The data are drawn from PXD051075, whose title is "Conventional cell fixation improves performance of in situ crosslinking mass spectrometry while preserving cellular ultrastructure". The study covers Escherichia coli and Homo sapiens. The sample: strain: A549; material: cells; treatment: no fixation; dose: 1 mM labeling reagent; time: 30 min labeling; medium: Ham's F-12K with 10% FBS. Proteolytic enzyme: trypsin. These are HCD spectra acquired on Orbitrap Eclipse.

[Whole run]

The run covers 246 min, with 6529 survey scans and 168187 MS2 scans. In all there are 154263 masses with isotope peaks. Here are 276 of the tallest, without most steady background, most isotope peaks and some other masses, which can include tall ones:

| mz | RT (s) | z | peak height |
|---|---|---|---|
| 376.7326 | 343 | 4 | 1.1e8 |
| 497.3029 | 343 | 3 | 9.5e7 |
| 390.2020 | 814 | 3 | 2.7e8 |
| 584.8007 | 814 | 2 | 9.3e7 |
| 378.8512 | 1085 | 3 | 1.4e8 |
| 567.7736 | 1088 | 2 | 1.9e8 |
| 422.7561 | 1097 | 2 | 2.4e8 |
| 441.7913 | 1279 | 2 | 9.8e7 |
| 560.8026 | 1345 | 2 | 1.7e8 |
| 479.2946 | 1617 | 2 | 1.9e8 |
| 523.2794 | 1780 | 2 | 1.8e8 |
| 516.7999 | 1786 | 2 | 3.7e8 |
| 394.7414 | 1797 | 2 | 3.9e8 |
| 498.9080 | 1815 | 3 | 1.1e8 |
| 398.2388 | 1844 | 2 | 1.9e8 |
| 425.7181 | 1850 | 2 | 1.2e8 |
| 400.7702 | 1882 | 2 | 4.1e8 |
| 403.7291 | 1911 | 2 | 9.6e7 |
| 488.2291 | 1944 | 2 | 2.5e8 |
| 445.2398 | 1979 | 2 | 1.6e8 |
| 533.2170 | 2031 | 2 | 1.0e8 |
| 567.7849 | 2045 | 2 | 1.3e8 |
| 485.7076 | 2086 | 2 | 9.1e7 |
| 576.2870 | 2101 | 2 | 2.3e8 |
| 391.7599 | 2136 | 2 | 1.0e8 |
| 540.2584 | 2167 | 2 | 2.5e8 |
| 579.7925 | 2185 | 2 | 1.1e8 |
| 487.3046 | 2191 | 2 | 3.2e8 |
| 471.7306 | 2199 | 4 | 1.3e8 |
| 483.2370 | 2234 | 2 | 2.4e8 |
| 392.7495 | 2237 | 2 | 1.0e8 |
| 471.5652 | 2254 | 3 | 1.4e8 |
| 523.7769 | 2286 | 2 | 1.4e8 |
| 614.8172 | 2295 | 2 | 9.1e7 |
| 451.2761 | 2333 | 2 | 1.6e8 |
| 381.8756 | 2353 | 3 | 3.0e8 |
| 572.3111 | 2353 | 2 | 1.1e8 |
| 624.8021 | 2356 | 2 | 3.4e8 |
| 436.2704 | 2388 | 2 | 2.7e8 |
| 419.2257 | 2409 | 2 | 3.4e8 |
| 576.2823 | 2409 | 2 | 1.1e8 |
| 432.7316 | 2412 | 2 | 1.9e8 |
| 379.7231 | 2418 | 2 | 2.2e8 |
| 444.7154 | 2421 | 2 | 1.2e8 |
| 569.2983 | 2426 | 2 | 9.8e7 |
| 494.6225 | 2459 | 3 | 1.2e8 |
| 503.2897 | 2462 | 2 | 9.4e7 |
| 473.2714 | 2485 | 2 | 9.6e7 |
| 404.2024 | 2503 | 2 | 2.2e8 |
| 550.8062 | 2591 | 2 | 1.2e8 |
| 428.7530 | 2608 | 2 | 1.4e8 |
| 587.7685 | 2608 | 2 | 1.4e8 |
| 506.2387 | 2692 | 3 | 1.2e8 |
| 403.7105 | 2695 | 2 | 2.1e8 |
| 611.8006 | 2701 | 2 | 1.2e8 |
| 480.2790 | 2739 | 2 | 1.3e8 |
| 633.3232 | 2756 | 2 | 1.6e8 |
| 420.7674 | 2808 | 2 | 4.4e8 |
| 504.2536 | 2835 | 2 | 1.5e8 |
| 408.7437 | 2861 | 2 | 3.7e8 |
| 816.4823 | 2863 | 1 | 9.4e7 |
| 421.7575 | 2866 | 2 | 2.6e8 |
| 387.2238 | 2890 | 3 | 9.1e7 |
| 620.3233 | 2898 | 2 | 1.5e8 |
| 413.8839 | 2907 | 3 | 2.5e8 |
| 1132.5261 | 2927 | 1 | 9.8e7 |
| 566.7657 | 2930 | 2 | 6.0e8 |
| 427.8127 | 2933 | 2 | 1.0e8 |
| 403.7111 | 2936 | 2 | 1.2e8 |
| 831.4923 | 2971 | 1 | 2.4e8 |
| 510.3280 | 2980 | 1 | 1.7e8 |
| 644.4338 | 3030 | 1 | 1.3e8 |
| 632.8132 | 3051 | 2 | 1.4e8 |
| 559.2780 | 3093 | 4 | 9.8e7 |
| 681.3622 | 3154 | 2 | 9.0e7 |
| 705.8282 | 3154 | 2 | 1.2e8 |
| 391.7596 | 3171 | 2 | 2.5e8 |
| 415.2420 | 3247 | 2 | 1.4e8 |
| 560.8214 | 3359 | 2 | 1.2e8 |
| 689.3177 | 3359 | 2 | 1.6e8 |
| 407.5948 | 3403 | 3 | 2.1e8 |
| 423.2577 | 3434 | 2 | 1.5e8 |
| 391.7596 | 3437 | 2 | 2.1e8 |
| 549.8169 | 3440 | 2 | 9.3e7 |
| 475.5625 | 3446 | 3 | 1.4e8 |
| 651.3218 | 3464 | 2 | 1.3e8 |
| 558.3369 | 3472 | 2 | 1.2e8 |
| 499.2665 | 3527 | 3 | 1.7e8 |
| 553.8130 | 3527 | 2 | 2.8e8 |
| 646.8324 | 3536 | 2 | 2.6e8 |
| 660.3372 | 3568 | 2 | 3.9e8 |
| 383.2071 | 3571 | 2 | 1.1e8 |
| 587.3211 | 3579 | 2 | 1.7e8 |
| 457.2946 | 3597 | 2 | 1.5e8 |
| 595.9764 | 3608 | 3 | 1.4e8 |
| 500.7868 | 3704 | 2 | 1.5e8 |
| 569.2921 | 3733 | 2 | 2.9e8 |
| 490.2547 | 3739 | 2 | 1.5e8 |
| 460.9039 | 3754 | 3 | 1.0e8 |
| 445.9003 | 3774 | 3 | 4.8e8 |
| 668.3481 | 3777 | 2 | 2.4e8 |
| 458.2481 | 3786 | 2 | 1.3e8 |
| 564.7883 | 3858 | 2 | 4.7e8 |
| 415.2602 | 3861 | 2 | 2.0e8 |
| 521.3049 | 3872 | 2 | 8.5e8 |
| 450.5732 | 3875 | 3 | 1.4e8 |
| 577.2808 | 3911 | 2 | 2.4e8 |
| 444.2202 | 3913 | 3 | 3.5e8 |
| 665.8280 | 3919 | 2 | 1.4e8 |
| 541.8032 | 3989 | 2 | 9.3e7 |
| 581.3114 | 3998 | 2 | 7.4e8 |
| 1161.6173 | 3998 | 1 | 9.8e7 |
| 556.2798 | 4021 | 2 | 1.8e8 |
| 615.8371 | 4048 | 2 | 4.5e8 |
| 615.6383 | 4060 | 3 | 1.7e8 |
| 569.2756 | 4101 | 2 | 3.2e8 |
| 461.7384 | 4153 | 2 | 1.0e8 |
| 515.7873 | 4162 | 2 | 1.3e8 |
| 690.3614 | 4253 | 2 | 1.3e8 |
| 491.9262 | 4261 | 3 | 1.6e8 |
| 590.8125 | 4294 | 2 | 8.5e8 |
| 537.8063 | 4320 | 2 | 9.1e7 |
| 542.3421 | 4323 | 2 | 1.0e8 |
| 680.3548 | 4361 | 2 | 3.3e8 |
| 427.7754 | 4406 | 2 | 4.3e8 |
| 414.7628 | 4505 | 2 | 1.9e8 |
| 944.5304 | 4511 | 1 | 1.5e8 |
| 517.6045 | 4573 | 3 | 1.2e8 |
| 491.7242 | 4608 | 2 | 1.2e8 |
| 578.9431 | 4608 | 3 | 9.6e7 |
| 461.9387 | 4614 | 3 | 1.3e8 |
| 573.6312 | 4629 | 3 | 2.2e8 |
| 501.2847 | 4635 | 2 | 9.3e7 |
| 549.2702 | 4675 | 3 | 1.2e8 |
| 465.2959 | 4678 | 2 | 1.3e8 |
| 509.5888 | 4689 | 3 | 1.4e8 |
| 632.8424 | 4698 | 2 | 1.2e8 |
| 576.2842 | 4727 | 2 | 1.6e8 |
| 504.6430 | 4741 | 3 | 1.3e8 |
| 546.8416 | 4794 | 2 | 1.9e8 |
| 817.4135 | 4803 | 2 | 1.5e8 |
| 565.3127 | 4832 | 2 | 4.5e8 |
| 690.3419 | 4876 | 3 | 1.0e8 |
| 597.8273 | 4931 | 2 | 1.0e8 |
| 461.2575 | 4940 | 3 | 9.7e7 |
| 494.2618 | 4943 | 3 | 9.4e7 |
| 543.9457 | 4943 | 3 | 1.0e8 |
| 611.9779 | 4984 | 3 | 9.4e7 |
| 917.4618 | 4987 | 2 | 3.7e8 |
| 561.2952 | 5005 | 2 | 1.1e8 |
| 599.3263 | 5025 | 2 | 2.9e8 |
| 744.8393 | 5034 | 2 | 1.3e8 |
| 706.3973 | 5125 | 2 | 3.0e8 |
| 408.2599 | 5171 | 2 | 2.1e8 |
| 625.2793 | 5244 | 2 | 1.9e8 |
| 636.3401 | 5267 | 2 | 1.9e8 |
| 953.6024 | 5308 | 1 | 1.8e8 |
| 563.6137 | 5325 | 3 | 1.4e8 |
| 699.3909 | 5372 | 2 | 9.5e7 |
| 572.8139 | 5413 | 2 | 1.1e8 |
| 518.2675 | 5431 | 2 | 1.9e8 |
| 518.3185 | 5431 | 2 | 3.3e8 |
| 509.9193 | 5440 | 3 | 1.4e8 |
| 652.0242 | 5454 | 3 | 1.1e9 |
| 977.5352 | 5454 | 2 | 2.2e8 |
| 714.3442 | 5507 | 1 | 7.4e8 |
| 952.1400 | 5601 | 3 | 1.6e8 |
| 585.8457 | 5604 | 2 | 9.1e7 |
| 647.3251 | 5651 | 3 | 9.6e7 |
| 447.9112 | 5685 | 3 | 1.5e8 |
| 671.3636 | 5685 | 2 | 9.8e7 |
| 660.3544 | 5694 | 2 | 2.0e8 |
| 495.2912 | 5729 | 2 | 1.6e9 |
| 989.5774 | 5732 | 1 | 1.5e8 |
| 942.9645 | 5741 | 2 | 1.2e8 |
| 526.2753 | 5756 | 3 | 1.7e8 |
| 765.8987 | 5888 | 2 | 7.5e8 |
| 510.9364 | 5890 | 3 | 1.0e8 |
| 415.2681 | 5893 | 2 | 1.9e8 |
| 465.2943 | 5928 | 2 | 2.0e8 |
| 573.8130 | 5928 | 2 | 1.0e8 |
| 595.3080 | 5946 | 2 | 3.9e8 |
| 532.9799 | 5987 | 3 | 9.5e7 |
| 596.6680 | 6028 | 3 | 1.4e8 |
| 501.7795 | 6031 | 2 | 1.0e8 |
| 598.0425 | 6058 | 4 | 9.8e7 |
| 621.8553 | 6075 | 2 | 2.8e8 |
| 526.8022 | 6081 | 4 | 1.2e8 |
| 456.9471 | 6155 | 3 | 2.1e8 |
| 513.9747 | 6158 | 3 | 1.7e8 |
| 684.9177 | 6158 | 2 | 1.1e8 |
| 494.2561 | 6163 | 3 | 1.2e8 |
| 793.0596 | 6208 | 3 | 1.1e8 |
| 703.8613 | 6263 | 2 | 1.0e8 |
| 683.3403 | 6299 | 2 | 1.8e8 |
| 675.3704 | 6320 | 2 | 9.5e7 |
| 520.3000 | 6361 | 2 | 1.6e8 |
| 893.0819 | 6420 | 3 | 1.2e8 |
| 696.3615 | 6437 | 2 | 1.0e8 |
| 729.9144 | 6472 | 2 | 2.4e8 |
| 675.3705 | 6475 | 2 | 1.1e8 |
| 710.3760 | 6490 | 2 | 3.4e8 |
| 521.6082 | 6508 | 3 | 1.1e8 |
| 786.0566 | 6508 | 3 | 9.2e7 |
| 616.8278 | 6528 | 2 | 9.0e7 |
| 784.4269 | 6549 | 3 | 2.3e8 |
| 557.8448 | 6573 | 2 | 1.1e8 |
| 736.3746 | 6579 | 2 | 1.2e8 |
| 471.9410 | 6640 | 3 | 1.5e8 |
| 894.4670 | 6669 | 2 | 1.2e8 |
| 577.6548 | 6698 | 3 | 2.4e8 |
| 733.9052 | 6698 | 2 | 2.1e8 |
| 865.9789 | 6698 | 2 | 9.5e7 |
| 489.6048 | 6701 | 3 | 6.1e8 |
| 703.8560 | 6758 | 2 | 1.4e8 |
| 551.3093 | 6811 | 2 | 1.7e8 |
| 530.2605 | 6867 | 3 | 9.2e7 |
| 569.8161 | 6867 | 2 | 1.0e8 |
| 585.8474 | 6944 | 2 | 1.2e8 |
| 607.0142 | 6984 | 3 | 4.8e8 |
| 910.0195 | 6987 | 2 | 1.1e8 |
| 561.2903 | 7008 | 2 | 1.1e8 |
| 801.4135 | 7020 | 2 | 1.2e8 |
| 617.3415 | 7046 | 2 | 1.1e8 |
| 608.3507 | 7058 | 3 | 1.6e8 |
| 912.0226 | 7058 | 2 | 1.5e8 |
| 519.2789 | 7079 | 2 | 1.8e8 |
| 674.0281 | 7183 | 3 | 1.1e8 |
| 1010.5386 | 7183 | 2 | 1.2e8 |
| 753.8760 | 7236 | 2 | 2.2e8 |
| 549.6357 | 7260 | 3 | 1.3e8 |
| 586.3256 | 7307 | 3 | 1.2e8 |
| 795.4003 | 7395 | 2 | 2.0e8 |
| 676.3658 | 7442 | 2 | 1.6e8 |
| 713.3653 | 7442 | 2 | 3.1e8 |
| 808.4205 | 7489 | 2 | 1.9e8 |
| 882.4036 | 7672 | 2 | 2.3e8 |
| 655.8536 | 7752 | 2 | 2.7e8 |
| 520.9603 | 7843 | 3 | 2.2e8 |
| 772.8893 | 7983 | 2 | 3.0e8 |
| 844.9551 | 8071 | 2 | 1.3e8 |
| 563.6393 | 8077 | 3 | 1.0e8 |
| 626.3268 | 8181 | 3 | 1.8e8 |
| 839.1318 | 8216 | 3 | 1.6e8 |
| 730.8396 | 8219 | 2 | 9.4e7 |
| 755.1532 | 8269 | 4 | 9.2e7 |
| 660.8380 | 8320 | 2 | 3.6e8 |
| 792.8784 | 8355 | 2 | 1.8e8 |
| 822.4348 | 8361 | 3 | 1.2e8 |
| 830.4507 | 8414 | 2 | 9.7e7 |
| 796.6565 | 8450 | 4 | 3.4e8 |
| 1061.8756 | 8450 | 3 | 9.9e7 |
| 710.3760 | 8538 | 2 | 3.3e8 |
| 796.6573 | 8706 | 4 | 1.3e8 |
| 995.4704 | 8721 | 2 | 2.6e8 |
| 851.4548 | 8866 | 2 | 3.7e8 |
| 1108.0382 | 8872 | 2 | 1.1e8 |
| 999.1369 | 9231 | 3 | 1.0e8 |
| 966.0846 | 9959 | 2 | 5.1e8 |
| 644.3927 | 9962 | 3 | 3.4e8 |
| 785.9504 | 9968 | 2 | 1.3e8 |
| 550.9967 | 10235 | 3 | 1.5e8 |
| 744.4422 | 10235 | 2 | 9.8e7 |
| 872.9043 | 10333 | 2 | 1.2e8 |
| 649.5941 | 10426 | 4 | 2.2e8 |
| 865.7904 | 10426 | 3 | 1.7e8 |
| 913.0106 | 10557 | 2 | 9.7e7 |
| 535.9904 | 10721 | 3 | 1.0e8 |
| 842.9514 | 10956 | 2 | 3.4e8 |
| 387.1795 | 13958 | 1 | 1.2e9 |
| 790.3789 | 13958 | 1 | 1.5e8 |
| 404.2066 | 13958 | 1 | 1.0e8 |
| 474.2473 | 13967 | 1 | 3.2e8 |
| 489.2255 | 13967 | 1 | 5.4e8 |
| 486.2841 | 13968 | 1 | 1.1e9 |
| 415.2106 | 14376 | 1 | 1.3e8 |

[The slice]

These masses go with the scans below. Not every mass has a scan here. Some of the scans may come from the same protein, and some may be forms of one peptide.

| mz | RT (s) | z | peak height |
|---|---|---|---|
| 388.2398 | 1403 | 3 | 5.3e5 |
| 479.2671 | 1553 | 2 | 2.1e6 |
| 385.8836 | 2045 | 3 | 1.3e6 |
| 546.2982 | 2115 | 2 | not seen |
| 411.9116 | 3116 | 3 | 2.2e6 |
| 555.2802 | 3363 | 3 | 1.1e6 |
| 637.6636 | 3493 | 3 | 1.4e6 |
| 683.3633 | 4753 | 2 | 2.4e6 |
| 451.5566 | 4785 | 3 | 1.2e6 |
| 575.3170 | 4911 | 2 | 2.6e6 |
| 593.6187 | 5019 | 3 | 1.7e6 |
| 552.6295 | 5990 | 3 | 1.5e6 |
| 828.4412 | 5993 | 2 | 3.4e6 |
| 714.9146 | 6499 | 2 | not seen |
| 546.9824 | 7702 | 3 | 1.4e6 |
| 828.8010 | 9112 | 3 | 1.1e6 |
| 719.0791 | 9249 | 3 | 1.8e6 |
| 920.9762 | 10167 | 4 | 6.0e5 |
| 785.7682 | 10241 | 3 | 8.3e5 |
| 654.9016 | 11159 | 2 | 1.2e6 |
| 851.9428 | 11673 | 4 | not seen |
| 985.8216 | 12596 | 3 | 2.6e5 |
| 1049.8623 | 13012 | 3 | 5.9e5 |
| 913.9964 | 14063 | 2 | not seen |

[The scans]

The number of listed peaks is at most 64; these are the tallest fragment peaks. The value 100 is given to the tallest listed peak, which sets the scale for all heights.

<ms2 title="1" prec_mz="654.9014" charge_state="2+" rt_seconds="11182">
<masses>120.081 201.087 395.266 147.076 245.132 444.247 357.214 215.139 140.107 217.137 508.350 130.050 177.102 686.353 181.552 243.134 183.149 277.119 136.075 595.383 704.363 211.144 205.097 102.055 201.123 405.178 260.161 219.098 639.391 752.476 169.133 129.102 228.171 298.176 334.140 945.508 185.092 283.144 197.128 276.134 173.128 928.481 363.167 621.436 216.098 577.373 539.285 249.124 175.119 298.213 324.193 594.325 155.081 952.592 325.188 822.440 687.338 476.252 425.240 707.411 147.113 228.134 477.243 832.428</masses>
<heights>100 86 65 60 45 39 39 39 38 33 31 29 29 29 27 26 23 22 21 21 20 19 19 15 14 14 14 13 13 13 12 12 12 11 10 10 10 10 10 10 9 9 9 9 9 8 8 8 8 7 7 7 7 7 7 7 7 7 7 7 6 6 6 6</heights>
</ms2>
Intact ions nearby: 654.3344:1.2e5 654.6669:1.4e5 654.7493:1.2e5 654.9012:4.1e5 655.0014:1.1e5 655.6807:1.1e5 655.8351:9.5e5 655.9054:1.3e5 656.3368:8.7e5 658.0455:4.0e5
Peak labels: y1 +Q 147.076, y2 +L 260.161, y3 +P 357.214, y4 +S 444.247, b2 +IM 245.132, b6 752.476, b8 +IS 952.592, y1-NH3 130.050, y2-NH3 243.134, a2 217.137, int(ISP) 298.176, int(PLK(+56.03)) 395.266, int(IPLK(+56.03)) 508.350, int(PLK(+56.03)IS) 595.383
Likeliest peptide: IMIPLK(+56.03)ISPLQ 90%
Protein: Protein NipSnap homolog 1 (NIPSNAP1, Q9BPW8)

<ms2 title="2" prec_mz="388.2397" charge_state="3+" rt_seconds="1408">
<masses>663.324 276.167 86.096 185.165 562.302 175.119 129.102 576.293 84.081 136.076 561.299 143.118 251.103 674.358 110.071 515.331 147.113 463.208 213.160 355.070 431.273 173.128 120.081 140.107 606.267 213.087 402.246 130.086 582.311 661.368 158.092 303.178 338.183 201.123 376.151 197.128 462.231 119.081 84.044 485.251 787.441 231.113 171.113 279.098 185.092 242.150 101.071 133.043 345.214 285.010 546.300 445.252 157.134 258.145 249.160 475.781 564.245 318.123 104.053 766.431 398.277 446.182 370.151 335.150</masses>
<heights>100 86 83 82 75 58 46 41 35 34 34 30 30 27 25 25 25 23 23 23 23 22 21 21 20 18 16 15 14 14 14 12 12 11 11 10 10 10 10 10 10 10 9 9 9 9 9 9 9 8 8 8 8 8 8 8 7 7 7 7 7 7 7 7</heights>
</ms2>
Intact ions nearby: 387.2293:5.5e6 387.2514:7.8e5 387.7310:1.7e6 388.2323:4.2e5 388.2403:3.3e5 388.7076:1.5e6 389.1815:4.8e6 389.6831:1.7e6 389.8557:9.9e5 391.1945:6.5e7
Peak labels: y1 +R 175.119, y2 +Q 303.178, y4 +AA 445.252, y5 +H 582.311, y6 +K(+56.03) 766.431, y7++ +K(+56.03) 475.781, b2 +LV 213.160, y1-NH3 158.092, a2 185.165, immonium Q-NH3 84.044, immonium L/I 86.096, immonium Q 101.071, immonium H 110.071
Likeliest peptide: LVK(+56.03)K(+56.03)HAAQR 75% / none of these 25%
Protein: Peptidyl-prolyl cis-trans isomerase FKBP8 (FKBP8, Q14318), if the peptide is right

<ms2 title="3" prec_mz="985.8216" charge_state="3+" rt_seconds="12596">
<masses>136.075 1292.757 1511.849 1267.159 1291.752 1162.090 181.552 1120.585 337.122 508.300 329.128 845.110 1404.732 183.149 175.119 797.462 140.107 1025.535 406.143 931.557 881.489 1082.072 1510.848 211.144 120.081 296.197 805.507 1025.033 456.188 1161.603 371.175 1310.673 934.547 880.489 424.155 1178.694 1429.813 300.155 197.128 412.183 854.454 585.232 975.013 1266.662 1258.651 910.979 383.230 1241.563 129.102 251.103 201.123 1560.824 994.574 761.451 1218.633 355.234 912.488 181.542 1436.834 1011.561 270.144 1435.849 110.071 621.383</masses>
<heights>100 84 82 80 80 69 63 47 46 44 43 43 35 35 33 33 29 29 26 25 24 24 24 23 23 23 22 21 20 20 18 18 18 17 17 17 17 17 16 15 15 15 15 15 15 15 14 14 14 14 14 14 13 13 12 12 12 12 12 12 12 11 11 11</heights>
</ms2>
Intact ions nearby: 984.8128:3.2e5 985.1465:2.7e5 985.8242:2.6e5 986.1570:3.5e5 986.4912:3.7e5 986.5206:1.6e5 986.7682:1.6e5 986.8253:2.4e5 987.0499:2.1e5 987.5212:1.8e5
Peak labels: y1 +R 175.119, y4 +PHV 508.300, y5 +L 621.383, y7 +AL 805.507, y8 +E 934.547, y11 +PFI 1291.752, y17++ 1025.033, y19++ +C(+57.02)L 1161.603, y21++ +PL 1266.662, b2 +(+42.01)-MY 337.122, b3 +S 424.155, b3-H2O 406.143, int(PLC(+57.02)) 371.175, immonium H 110.071, immonium F 120.081, immonium Y 136.075, y17++ isotope 1025.535, y11 isotope 1292.757
Likeliest peptide: (+42.01)-MYSPLC(+57.02)LTQDEFHPFIEALLPHVR 45% / (+42.01)-MYSPIC(+57.02)LTQDEFHPFIEALLPHVR 45%
Leucine and isoleucine cannot be told apart here.
Protein: Nuclear factor 1 A-type (NFIA, Q12857) (or a close relative)

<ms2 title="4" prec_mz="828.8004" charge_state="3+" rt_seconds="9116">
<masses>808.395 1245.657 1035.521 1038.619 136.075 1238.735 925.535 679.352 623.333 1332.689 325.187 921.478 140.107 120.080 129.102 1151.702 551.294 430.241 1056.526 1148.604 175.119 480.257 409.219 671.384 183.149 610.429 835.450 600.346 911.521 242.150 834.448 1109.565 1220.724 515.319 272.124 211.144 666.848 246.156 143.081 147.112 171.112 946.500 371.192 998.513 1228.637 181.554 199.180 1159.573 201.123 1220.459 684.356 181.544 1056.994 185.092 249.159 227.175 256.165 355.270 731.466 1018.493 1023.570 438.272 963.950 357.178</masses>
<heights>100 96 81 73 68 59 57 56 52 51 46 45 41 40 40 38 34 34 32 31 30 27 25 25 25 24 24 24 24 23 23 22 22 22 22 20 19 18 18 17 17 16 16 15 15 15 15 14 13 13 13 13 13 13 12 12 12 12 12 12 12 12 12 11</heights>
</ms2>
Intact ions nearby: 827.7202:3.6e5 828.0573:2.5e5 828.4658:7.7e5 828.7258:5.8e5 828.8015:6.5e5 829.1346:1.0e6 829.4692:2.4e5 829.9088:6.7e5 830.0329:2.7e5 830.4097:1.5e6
Peak labels: y1 +R 175.119, y2 +A 246.156, y3 +Y 409.219, y4 +A 480.257, y5 +A 551.294, y6 +Q 679.352, y7 +E 808.395, y8 +L 921.478, y9 +N 1035.521, y10 +L 1148.604, y11 +P 1245.657, y11++ 623.333, y12 +S 1332.689, y12++ 666.848, b3 +KII 355.270, b5 +AK(+56.03) 610.429, b8 +GEE 925.535, b9 +L 1038.619, b10 +L 1151.702, b11 +S 1238.735, y9-NH3 1018.493, y11-NH3 1228.637, y15-H2O++ 835.450, b11-H2O 1220.724, int(AA) 143.081, int(PL-CO) 183.149, int(SP) 185.092, int(II-CO) 199.180, int(LS) 201.123, int(PL) 211.144, int(II) 227.175, int(K(+56.03)G) 242.150, int(AK(+56.03)) 256.165, int(PLN) 325.187, int(NLE) 357.178, int(K(+56.03)GE) 371.192, int(PLNL) 438.272, immonium Y 136.075
Likeliest peptide: KIIAK(+56.03)GEELLSPLNLEQAAYAR isolated at M+1 90%
Protein: Unconventional myosin-Ic (MYO1C, O00159)

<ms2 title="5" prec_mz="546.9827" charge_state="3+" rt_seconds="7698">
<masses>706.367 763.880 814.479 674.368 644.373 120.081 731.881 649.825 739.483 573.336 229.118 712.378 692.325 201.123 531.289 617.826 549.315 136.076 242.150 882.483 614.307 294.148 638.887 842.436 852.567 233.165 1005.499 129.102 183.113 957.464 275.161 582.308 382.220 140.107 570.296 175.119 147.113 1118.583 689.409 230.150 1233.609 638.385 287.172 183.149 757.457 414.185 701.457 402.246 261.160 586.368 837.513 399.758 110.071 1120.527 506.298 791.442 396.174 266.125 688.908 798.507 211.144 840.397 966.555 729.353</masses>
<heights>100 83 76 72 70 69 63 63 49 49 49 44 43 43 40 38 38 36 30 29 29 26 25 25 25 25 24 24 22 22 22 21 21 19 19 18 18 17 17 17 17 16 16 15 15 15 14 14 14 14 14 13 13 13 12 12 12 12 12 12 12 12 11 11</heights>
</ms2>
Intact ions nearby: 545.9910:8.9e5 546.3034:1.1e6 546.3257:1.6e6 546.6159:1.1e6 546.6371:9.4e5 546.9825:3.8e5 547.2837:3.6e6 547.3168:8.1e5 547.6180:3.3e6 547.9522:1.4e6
Peak labels: y1 +R 175.119, y3 +NL 402.246, y4 +E 531.289, y5 +L 644.373, y6 +L 757.457, y7 +G 814.479, b2 +HQ 266.125, b4 +VK(+56.03) 549.315, b4++ 275.161, b5 +Y 712.378, b7 +LG 882.483, immonium H 110.071, immonium Y 136.076
Likeliest peptide: HQVK(+56.03)YLGLLENLR 90%
Protein: Unconventional myosin-Ic (MYO1C, O00159)

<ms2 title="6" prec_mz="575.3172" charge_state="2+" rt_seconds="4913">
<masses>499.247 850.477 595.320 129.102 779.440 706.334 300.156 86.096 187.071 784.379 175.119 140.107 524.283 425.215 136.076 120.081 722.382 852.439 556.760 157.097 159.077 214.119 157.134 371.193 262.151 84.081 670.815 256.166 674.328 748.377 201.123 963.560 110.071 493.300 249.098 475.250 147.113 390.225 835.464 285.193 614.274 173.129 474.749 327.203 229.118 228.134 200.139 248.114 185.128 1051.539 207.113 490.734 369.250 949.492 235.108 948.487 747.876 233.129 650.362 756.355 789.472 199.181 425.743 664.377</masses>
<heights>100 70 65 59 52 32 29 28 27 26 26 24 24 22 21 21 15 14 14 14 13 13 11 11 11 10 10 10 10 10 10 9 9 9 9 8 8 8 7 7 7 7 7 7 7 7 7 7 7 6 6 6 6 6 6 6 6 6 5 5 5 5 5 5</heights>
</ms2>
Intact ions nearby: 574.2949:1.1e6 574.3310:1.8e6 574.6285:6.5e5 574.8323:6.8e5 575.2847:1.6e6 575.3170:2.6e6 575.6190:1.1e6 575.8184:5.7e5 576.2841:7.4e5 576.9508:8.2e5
Peak labels: y1 +R 175.119, y2 +S 262.151, y3 +Y 425.215, y4 +V 524.283, y5 +A 595.320, y6 +K(+56.03) 779.440, y6++ 390.225, y7 +A 850.477, y7++ 425.743, y8 +L 963.560, b2 +DA 187.071, b3 +L 300.156, b4 +A 371.193, a2 159.077, int(AL-CO) 157.134, int(AL) 185.128, int(AK(+56.03)) 256.166, int(AK(+56.03)A) 327.203, int(LAK(+56.03)) 369.250, immonium L/I 86.096, immonium Y 136.076
Likeliest peptide: DALAK(+56.03)AVYSR 90%
Protein: Unconventional myosin-Ic (MYO1C, O00159)

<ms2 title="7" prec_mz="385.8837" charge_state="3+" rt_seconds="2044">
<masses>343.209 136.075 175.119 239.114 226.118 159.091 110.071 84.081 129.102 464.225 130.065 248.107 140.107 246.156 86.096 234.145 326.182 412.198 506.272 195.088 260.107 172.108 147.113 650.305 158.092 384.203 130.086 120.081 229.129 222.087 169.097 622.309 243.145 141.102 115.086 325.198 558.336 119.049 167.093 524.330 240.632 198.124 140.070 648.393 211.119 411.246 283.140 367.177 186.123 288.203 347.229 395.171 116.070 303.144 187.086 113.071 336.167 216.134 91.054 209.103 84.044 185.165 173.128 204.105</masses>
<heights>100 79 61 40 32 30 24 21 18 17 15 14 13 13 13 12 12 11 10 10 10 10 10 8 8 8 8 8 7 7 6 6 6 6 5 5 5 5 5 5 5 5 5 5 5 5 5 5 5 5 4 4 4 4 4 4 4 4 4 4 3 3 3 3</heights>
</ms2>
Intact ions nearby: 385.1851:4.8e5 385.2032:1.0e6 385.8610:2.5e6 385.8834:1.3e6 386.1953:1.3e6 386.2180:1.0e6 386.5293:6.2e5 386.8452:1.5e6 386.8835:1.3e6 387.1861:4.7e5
Peak labels: y1 +K 147.113, y2 +S 234.145, y3 +L 347.229, y6 +STL 648.393, y1-H2O 129.102, y1-NH3 130.086, y2-H2O 216.134, immonium K-NH3 84.081, immonium L/I 86.096, immonium H 110.071
Likeliest peptide: K(+56.03)DAHSTLLSK 40% / none of these 60%
Protein: Protein NipSnap homolog 1 (NIPSNAP1, Q9BPW8), if the peptide is right

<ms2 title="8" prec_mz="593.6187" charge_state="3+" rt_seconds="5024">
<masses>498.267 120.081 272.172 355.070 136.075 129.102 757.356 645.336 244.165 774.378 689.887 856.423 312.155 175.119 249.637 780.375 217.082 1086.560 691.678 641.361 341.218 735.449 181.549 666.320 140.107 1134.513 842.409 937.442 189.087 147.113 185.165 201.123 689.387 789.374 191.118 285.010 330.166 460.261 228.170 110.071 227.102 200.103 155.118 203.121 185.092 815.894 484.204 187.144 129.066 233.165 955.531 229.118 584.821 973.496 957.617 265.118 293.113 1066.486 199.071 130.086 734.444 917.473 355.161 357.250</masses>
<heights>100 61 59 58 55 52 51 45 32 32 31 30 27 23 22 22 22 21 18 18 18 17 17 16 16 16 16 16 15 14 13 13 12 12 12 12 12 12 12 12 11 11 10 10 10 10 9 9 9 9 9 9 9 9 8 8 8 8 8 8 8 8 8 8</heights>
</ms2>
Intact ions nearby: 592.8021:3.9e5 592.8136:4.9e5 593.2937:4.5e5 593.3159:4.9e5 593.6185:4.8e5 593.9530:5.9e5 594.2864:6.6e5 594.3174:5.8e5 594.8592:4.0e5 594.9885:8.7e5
Peak labels: y1 +R 175.119, y2 +P 272.172, y4 +PE 498.267, y4++ 249.637, y5 +F 645.336, y6 +E 774.378, y7 +Y 937.442, y8 +E 1066.486, b2 +VK 228.170, b7 842.409, b9 +YE 1134.513, y6-NH3 757.356, int(PE) 227.102, int(EY-CO) 265.118, int(EY) 293.113, int(PEQ) 355.161, int(PEQE) 484.204, immonium F 120.081, immonium Y 136.075
Likeliest peptide: VKMPEQEYEFPEPR 99%
Protein: Anthrax toxin receptor 1 (ANTXR1, Q9H6X2)

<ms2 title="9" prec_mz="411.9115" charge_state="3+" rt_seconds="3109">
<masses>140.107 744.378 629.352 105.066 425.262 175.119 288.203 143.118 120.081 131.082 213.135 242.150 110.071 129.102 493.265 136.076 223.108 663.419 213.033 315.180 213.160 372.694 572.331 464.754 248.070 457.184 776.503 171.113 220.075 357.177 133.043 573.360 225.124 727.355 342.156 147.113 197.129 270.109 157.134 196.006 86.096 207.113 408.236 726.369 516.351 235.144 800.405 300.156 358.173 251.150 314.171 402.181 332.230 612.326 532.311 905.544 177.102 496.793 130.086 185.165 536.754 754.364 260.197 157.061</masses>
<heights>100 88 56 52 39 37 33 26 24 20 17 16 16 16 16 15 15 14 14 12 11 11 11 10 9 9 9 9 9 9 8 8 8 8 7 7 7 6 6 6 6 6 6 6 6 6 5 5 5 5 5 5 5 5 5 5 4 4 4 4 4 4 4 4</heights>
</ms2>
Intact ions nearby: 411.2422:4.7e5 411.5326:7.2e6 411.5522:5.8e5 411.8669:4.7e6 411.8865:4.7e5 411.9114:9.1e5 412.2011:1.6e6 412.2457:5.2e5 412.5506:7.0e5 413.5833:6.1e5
Peak labels: y1 +K 147.113, y3 +GK 332.230, y4 +K(+56.03) 516.351, y5 +F 663.419, y6 +I 776.503, y7 +E 905.544, y8++ +S 496.793, y9++ +A 532.311, b2 +AV 171.113, b3 +A 242.150, y1-H2O 129.102, y1-NH3 130.086, a2 143.118, immonium L/I 86.096, immonium F 120.081
Likeliest peptide: AVASEIFK(+56.03)GKK 70% / none of these 30%
Protein: Unconventional myosin-Ic (MYO1C, O00159), if the peptide is right

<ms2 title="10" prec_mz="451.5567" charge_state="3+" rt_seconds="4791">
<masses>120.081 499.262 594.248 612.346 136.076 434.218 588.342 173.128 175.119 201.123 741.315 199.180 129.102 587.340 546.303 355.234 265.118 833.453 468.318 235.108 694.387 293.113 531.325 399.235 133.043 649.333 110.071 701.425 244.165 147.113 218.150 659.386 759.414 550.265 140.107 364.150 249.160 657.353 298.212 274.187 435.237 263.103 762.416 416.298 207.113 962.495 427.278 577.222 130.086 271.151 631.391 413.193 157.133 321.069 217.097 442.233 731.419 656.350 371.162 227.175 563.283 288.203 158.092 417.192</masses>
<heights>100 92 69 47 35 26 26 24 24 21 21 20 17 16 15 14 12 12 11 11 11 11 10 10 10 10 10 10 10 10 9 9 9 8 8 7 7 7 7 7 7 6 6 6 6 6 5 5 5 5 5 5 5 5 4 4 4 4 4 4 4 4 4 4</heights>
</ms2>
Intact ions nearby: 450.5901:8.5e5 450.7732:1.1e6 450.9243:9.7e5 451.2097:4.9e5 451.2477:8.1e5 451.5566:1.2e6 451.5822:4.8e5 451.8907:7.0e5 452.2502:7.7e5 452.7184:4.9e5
Peak labels: y1 +R 175.119, y2 +V 274.187, y3 +C(+57.02) 434.218, y4 +C(+57.02) 594.248, y5 +F 741.315, y5++ 371.162, b2 +NR 271.151, b4 +LD 499.262, b5 +I 612.346, b6 +F 759.414, y1-NH3 158.092, y3-NH3 417.192, y4-NH3 577.222, a6 731.419, int(C(+57.02)C(+57.02)) 321.069, immonium F 120.081, immonium C(cam) 133.043
Likeliest peptide: NRLDIFC(+57.02)C(+57.02)VR 99%
Protein: NPC intracellular cholesterol transporter 1 (NPC1, O15118)

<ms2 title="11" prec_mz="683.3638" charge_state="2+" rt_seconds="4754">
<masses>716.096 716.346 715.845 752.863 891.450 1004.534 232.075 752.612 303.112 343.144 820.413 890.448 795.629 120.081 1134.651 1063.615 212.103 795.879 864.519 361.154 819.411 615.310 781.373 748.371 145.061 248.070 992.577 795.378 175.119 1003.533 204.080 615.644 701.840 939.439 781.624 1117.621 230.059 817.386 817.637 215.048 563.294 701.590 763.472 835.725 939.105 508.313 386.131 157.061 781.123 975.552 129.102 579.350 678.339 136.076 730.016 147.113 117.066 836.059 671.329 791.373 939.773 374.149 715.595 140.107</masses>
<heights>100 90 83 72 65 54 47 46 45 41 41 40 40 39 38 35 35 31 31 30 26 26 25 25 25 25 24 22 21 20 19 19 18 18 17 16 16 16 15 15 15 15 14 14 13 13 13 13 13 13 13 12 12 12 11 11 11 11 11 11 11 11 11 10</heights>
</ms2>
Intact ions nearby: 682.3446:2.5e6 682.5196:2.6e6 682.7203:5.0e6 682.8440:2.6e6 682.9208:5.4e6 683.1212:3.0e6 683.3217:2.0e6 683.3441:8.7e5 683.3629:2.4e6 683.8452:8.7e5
Peak labels: y1 +K 147.113, y4 +TFL 508.313, y5 +A 579.350, y6 +K(+56.03) 763.472, y7 +T 864.519, y8 +Q 992.577, y9 +A 1063.615, y10 +A 1134.651, b2 +AC(+57.02) 232.075, b3 +A 303.112, b4 +A 374.149, y1-H2O 129.102, y8-NH3 975.552, y10-NH3 1117.621, a2 204.080, immonium F 120.081
Likeliest peptide: AC(+57.02)AAQTK(+56.03)ATFLK 90%
Protein: 26S proteasome regulatory subunit 6A (PSMC3, P17980)

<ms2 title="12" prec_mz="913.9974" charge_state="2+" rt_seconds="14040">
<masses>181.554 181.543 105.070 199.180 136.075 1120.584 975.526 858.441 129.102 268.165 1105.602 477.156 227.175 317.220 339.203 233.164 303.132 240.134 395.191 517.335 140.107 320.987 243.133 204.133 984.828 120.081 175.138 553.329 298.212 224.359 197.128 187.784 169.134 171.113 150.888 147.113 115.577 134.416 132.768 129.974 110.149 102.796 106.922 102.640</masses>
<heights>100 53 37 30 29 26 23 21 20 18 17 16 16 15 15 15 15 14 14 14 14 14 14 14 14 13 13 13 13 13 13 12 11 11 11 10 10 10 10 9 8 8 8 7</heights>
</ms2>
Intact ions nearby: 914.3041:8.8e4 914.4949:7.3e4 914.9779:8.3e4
Peak labels: none
Likeliest peptide: unidentified

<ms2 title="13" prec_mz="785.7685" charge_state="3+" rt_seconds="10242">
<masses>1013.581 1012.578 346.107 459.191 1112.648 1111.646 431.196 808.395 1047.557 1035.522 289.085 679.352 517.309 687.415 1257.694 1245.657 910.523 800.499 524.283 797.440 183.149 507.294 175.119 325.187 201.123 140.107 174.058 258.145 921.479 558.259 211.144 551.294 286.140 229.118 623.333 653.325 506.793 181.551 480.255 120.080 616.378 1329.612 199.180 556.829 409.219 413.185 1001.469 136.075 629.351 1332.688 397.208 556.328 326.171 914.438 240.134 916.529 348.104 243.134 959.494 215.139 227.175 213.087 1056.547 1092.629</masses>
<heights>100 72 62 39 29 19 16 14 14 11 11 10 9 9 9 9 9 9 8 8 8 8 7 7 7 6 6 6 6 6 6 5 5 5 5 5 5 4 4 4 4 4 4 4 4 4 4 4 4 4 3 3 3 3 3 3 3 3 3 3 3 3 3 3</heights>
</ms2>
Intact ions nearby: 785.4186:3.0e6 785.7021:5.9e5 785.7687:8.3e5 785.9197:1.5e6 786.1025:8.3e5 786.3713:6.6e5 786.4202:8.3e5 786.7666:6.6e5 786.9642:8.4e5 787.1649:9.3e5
Peak labels: y1 +R 175.119, y3 +YA 409.219, y4 +A 480.255, y5 +A 551.294, y6 +Q 679.352, y7 +E 808.395, y8 +L 921.479, y9 +N 1035.522, y11 +PL 1245.657, y11++ 623.333, y12 +S 1332.688, b2 +II 227.175, b7 797.440, b8 +L 910.523, y19-NH3++ 1056.547, b10-H2O 1092.629, a2 199.180, immonium Y 136.075
Likeliest peptide: IIAK(+56.03)GEELLSPLNLEQAAYAR 80% / none of these 20%
Protein: Unconventional myosin-Ic (MYO1C, O00159), if the peptide is right

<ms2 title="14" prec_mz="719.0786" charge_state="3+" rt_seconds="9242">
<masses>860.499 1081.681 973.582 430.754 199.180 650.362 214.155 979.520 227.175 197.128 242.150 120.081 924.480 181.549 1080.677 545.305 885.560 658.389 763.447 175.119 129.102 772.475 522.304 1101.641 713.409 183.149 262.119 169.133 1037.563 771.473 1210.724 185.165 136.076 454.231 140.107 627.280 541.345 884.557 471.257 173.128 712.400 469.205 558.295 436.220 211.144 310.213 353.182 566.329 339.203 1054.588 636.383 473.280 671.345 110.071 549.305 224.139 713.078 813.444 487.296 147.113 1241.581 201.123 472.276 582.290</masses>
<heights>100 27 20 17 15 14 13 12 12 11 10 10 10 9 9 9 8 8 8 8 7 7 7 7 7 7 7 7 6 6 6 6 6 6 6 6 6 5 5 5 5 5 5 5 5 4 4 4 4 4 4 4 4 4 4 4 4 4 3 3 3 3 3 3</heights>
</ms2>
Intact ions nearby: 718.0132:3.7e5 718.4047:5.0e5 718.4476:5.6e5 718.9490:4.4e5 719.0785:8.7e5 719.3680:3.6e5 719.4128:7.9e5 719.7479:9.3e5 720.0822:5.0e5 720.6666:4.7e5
Peak labels: y1 +R 175.119, y4 +FLS 522.304, y5 +Q 650.362, y6 +L 763.447, y7 +P 860.499, y7++ 430.754, y8 +L 973.582, y8++ 487.296, y9 +Q 1101.641, b2 +QL 242.150, b4 +QT 471.257, b9 1054.588, b2-H2O 224.139, b3-NH3 353.182, b4-NH3 454.231, b5-H2O 566.329, b8-NH3 924.480, b9-NH3 1037.563, a2 214.155, parent-H2O+++ 713.078, parent-NH3+++ 713.409, int(LS-CO) 173.128, int(LP-CO) 183.149, int(LS) 201.123, int(LP) 211.144, int(QLP) 339.203, immonium F 120.081
Likeliest peptide: QLQTLKDNLQLPLQFLSR 99%
Protein: NPC intracellular cholesterol transporter 1 (NPC1, O15118)

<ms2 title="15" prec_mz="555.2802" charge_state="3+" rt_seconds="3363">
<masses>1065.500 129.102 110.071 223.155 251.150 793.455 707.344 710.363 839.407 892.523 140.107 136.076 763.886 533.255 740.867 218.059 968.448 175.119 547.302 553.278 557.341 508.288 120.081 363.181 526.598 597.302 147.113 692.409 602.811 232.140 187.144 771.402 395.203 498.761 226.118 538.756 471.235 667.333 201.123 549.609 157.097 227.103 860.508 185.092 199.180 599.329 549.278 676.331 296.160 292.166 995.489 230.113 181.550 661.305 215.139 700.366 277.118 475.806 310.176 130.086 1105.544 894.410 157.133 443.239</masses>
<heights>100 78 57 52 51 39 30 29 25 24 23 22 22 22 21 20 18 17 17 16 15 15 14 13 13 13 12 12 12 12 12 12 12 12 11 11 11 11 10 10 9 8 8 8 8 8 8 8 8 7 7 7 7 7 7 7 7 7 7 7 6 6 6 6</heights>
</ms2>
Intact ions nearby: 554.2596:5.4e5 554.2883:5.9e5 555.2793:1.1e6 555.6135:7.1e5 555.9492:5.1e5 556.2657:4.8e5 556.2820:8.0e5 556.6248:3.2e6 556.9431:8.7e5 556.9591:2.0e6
Peak labels: y1 +R 175.119, y2 +G 232.140, y3 +M 363.181, y4 +K(+56.03) 547.302, y5 +Y 710.363, y6 +E 839.407, y7 +E 968.448, y8 +P 1065.500, y8++ 533.255, y9++ +K 597.302, y11++ +GY 707.344, y12++ +L 763.886, b2 +HL 251.150, b4 +GY 471.235, b5 +K 599.329, a2 223.155, a4 443.239, parent-H2O+++ 549.278, parent-NH3+++ 549.609, int(PE) 227.103, int(YK) 292.166, immonium H 110.071, immonium Y 136.076
Likeliest peptide: HLGYKPEEYK(+56.03)MGR 90%
Protein: Unconventional myosin-Ic (MYO1C, O00159)

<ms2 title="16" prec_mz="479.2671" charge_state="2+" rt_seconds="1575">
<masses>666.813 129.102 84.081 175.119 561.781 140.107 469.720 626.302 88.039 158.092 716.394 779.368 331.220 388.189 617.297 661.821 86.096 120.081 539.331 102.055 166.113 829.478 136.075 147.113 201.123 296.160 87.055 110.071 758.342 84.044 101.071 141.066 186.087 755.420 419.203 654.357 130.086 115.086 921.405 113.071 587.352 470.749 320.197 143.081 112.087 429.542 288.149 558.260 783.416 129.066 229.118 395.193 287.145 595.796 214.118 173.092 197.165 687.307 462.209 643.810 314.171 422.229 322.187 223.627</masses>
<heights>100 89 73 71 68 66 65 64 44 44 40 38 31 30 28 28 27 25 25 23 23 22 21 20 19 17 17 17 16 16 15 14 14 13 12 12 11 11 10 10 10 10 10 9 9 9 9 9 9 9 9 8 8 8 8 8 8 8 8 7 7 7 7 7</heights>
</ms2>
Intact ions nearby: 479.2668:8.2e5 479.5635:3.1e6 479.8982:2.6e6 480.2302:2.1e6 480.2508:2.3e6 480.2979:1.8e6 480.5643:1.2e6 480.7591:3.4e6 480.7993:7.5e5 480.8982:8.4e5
Peak labels: y1 +R 175.119, y5 539.331, y6 +D 654.357, b3 +FRD 419.203, b5++ +GP 287.145, b7 +PL 783.416, y1-NH3 158.092, a7 755.420, parent-NH3++ 470.749, immonium L/I 86.096, immonium D 88.039, immonium R-NH3 112.087, immonium F 120.081
Likeliest peptide: FRDGPPLR 98%
Protein: Eukaryotic translation initiation factor 4H (EIF4H, Q15056)

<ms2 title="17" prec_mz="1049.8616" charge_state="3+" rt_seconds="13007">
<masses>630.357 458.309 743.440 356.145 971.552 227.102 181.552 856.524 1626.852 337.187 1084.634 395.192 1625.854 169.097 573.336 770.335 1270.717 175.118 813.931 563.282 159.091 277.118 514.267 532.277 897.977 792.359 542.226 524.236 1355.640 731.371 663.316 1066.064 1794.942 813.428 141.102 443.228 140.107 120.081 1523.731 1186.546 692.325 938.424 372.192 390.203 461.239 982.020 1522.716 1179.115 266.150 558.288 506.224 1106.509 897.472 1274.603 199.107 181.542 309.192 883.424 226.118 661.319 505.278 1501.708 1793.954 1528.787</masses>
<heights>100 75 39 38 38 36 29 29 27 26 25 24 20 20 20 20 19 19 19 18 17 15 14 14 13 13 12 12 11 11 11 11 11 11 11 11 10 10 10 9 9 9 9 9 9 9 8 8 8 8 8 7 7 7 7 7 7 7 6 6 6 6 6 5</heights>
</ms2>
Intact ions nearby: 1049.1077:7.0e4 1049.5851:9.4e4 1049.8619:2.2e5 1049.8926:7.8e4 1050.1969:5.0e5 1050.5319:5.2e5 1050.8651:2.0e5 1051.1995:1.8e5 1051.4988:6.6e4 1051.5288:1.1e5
Peak labels: y1 +R 175.118, y4 +GLL 458.309, y5 +N(+0.98) 573.336, y6 +G 630.357, y7 +L 743.440, y8 +I 856.524, y9 +D 971.552, y10 +L 1084.634, y11 +W 1270.717, y13 +EE 1528.787, y14 +P 1625.854, y14++ 813.428, y16 +PA 1793.954, y16++ 897.472, b2 +EF 277.118, b3 +L 390.203, b4 +A 461.239, b5 +A 532.277, b6 +M 663.316, b7 +E 792.359, b11 1186.546, b15 1522.716, b3-H2O 372.192, b4-H2O 443.228, b5-H2O 514.267, int(PA-CO) 141.102, int(PA) 169.097, int(EP-CO) 199.107, int(EP) 227.102, int(PAP) 266.150, int(PAPA) 337.187, int(EPE) 356.145, int(PEPA) 395.192, int(PAPAPA) 505.278, int(PAPEE) 524.236, int(PEEW) 542.226, int(PEPAPA) 563.282, int(PEEWLD) 770.335, immonium F 120.081, immonium W 159.091, y14++ isotope 813.931, y16++ isotope 897.977, b15 isotope 1523.731, y14 isotope 1626.852
Likeliest peptide: EFLAAMEPEPAPAPAPEEWLDILGN(+0.98)GLLR 99%
Protein: Peptidyl-prolyl cis-trans isomerase FKBP8 (FKBP8, Q14318)

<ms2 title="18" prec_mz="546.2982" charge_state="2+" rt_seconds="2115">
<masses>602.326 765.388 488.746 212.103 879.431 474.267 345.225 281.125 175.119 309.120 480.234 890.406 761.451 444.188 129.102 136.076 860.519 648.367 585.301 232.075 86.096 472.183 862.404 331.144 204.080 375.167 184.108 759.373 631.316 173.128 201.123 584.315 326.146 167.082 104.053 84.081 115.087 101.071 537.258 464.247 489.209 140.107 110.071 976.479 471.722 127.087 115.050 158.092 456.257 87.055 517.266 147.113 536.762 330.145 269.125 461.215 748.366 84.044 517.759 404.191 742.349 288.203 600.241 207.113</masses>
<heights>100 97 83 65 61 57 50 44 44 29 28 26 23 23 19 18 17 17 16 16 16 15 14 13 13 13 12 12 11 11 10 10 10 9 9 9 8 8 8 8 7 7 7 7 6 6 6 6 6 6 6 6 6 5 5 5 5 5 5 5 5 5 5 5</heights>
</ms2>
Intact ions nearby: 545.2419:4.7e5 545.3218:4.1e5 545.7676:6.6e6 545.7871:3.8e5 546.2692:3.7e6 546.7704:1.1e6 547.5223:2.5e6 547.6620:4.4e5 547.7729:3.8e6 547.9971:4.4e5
Peak labels: y1 +R 175.119, y4 +TST 464.247, y5 +K(+56.03) 648.367, y6 +I 761.451, y7 +V 860.519, b2 +C(+57.02)A 232.075, b3 +V 331.144, y1-NH3 158.092, a2 204.080, immonium L/I 86.096
Likeliest peptide: C(+57.02)AVIK(+56.03)TSTR 40% / none of these 60%
Protein: 26S proteasome regulatory subunit 6A (PSMC3, P17980), if the peptide is right

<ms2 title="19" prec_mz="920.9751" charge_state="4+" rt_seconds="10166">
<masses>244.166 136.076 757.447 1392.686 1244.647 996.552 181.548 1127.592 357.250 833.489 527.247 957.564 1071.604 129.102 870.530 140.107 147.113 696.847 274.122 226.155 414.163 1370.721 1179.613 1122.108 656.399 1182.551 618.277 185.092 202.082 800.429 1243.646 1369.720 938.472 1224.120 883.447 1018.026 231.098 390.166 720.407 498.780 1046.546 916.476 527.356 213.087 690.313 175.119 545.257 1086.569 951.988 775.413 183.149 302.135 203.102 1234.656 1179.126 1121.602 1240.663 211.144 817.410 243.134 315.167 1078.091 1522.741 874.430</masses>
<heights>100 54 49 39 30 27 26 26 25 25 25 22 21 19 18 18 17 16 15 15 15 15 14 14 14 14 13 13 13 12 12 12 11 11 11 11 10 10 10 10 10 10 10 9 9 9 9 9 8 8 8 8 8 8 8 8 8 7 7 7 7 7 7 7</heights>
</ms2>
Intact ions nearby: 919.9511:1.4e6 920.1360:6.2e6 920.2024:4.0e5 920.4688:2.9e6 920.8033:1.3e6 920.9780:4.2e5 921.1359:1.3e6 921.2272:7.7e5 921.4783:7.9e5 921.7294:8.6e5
Peak labels: y1 +K 147.113, y2 +P 244.166, y3 +L 357.250, y5 +AV 527.356, y6 +E 656.399, y7 +T 757.447, y8 +L 870.530, y9 +S 957.564, y10 +N 1071.604, b2 +ET 231.098, b5 +SNL 545.257, b20++ 1224.120, y1-H2O 129.102, y2-H2O 226.155, b2-H2O 213.087, b4-H2O 414.163, b5-H2O 527.247, b6-H2O 690.313, b7-H2O 874.430, a2 203.102, parent-H2O++++ 916.476, int(LP-CO) 183.149, int(SN) 202.082, int(LP) 211.144, int(TEA) 302.135, int(SNL) 315.167, int(PEY) 390.166, int(PEYLD) 618.277, immonium Y 136.076
Likeliest peptide: ETSNLYK(+56.03)IQFHNVKPEYLDAYNSLTEAVLPK 40% / none of these 60%
Protein: Protein NipSnap homolog 1 (NIPSNAP1, Q9BPW8), if the peptide is right

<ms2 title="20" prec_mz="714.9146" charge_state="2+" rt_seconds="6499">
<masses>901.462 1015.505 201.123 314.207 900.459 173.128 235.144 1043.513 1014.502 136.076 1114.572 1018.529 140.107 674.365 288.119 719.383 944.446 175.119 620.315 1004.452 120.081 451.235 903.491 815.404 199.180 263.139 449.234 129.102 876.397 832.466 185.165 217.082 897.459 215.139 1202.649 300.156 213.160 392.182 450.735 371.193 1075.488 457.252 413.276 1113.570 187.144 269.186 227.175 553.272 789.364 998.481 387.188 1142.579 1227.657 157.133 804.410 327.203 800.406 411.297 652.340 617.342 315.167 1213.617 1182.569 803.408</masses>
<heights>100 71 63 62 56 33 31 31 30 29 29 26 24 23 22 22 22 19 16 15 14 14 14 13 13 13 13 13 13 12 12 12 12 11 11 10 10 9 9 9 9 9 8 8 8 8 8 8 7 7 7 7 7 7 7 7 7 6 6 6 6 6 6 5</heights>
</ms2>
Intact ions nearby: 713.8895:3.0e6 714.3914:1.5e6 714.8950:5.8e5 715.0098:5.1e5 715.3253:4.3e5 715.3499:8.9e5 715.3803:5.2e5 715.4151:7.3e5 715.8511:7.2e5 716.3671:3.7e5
Peak labels: y1 +R 175.119, y4 +GQP 457.252, y5 +Y 620.315, y6 +V 719.383, y7 +I 832.466, y9 +DA 1018.529, y10 +K(+56.03) 1202.649, b2 +LL 227.175, b3 +K(+56.03) 411.297, a2 199.180, immonium Y 136.076
Likeliest peptide: LLK(+56.03)DAIVYGQPR 75% / none of these 25%
Protein: Serine palmitoyltransferase 2 (SPTLC2, O15270), if the peptide is right

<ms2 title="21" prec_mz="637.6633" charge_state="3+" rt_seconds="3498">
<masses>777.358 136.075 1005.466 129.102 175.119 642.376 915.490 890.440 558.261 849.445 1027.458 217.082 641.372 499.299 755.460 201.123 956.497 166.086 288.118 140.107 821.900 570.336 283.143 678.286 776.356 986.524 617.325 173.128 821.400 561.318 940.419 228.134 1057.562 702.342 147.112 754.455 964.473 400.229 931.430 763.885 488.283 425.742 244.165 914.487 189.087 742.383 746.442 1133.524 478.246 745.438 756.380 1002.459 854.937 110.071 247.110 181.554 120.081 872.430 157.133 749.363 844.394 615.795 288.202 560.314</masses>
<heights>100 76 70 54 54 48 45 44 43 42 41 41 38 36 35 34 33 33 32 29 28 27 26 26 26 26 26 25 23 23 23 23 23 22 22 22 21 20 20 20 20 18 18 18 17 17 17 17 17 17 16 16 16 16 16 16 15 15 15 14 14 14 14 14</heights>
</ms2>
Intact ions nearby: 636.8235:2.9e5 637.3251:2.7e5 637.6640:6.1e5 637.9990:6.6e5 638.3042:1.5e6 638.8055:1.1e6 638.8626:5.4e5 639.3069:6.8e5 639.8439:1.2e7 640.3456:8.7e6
Peak labels: y1 +R 175.119, y4 +PGA 400.229, y5 +V 499.299, y9 956.497, y13++ 763.885, y14++ +D 821.400, b7++ 478.246, b12++ 756.380, y15-H2O++ 890.440, y14++ isotope 821.900
Likeliest peptide: IRDNWNRPIC(+57.02)SVPGAR 90%
Protein: Serine palmitoyltransferase 2 (SPTLC2, O15270)
Probable second peptide in the scan: AAQDLC(+57.02)EEALR [z=2] - y2 288.202, y4 488.283, y5 617.325, y6 777.358, y8 1005.466, y9 1133.524

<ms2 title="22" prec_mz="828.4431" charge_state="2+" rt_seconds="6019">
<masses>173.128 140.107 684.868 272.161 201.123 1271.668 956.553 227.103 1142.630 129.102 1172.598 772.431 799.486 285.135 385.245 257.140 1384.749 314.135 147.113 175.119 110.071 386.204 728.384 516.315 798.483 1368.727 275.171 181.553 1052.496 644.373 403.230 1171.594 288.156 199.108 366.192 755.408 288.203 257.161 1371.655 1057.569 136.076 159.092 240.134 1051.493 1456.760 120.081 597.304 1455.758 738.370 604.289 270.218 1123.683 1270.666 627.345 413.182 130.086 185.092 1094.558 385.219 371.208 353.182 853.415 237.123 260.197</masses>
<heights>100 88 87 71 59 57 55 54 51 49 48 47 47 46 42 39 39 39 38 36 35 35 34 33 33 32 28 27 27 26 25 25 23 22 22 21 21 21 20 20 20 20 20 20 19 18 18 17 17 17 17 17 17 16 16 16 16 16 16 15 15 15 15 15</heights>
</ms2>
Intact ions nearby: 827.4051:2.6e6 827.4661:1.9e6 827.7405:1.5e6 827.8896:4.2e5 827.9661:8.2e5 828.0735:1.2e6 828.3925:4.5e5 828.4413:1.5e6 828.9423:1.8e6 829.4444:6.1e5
Peak labels: y1 +K 147.113, y2 +Q 275.171, y3 +Q 403.230, y4 +L 516.315, y5 +Q 644.373, y6 +Q 772.431, y7 +K(+56.03) 956.553, y8 +W 1142.630, y9 +E 1271.668, y10 +P 1368.727, y10++ 684.868, y11 +S 1455.758, y11++ 728.384, b2 +SI 201.123, b3 +S 288.156, y1-H2O 129.102, y1-NH3 130.086, y2-H2O 257.161, y3-H2O 385.219, y3-NH3 386.204, y5-NH3 627.345, y6-NH3 755.408, a2 173.128, int(SP) 185.092, int(PE-CO) 199.108, int(PE) 227.103, int(SPE) 314.135, int(WK(+56.03)) 371.208, int(PEW) 413.182, int(PEWK(+56.03)) 597.304, int(PEWK(+56.03)QQ) 853.415, immonium W 159.092, y11 isotope 1456.760
Likeliest peptide: SISPEWK(+56.03)QQLQQK 90%
Protein: Unconventional myosin-Ic (MYO1C, O00159)

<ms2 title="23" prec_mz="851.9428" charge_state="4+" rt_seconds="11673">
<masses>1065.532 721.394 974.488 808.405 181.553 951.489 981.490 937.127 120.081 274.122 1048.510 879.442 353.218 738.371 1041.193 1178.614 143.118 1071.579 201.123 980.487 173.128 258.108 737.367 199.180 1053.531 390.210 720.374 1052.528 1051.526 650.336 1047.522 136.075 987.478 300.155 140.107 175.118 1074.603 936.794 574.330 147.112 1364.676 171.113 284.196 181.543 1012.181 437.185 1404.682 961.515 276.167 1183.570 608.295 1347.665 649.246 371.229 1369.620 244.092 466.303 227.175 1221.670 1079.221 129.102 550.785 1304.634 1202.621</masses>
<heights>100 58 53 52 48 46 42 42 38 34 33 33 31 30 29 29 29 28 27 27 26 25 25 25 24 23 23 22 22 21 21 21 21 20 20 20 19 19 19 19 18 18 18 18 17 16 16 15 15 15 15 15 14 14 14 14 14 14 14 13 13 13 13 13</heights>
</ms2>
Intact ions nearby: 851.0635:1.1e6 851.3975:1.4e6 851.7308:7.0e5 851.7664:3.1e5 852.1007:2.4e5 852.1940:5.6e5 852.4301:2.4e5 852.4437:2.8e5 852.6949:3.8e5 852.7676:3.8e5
Peak labels: y1 +K 147.112, y8 961.515, y9 +L 1074.603, y10 +F 1221.670, y24++ 1404.682, y24+++ 936.794, y25+++ +L 974.488, y26+++ +I 1012.181, y27+++ +S 1041.193, b2 +GI 171.113, b3 +I 284.196, b4 +S 371.229, y1-H2O 129.102, b4-H2O 353.218, b5-H2O 466.303, a2 143.118, int(GEA) 258.108, immonium F 120.081, y24+++ isotope 937.127
Likeliest peptide: GIISILDEEC(+57.02)LRPGEATDLTFLEKLEDTVK 90%
Protein: Unconventional myosin-Ic (MYO1C, O00159)
Probable second peptide in the scan: LC(+57.02)YVALDFEQEMATAASSSSLEK [z=3] - b2 274.122, b3 437.185, y6 650.336, b6 720.374, y7 737.367, y8 808.405, y9 879.442, y10 980.487, y11 1051.526

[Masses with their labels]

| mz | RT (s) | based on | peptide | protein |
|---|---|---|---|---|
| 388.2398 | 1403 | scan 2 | LVK(+56.03)K(+56.03)HAAQR (uncertain) | FKBP8, if the peptide is right |
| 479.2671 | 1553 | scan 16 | FRDGPPLR | EIF4H |
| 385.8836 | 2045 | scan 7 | K(+56.03)DAHSTLLSK (only a guess) | NIPSNAP1, if the peptide is right |
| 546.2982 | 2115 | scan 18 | C(+57.02)AVIK(+56.03)TSTR (only a guess) | PSMC3, if the peptide is right |
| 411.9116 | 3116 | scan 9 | AVASEIFK(+56.03)GKK (uncertain) | MYO1C, if the peptide is right |
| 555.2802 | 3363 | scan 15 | HLGYKPEEYK(+56.03)MGR | MYO1C |
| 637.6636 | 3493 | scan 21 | IRDNWNRPIC(+57.02)SVPGAR | SPTLC2 |
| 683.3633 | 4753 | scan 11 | AC(+57.02)AAQTK(+56.03)ATFLK | PSMC3 |
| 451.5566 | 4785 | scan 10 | NRLDIFC(+57.02)C(+57.02)VR | NPC1 |
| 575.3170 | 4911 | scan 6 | DALAK(+56.03)AVYSR | MYO1C |
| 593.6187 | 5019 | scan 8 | VKMPEQEYEFPEPR | ANTXR1 |
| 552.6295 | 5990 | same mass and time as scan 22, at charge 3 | SISPEWK(+56.03)QQLQQK | MYO1C |
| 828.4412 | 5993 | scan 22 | SISPEWK(+56.03)QQLQQK | MYO1C |
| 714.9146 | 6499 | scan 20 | LLK(+56.03)DAIVYGQPR (uncertain) | SPTLC2, if the peptide is right |
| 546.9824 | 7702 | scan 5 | HQVK(+56.03)YLGLLENLR | MYO1C |
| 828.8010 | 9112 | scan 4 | KIIAK(+56.03)GEELLSPLNLEQAAYAR isolated at M+1 | MYO1C |
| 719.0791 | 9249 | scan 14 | QLQTLKDNLQLPLQFLSR | NPC1 |
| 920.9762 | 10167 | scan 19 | ETSNLYK(+56.03)IQFHNVKPEYLDAYNSLTEAVLPK (only a guess) | NIPSNAP1, if the peptide is right |
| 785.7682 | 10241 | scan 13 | IIAK(+56.03)GEELLSPLNLEQAAYAR (uncertain) | MYO1C, if the peptide is right |
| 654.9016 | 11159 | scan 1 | IMIPLK(+56.03)ISPLQ | NIPSNAP1 |
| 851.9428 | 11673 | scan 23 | GIISILDEEC(+57.02)LRPGEATDLTFLEKLEDTVK | MYO1C |
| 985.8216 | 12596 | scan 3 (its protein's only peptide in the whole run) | (+42.01)-MYSPLC(+57.02)LTQDEFHPFIEALLPHVR (I or L uncertain) | NFIA (or a close relative) (rests on one peptide) |
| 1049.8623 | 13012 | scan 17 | EFLAAMEPEPAPAPAPEEWLDILGN(+0.98)GLLR | FKBP8 |
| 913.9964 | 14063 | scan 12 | not assigned | - |

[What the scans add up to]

- Scans 4, 5, 6, 15, 22 and 23: 6 peptides of Unconventional myosin-Ic (MYO1C, O00159). These scans cover residues 357-388, 489-518, 644-656, 700-712 and 862-874 of its 1063 residues. Scans 9 and 13 may belong here too.
- Scans 10 and 14: 2 peptides of NPC intracellular cholesterol transporter 1 (NPC1, O15118). These scans cover residues 79-96 and 793-802 of its 1278 residues.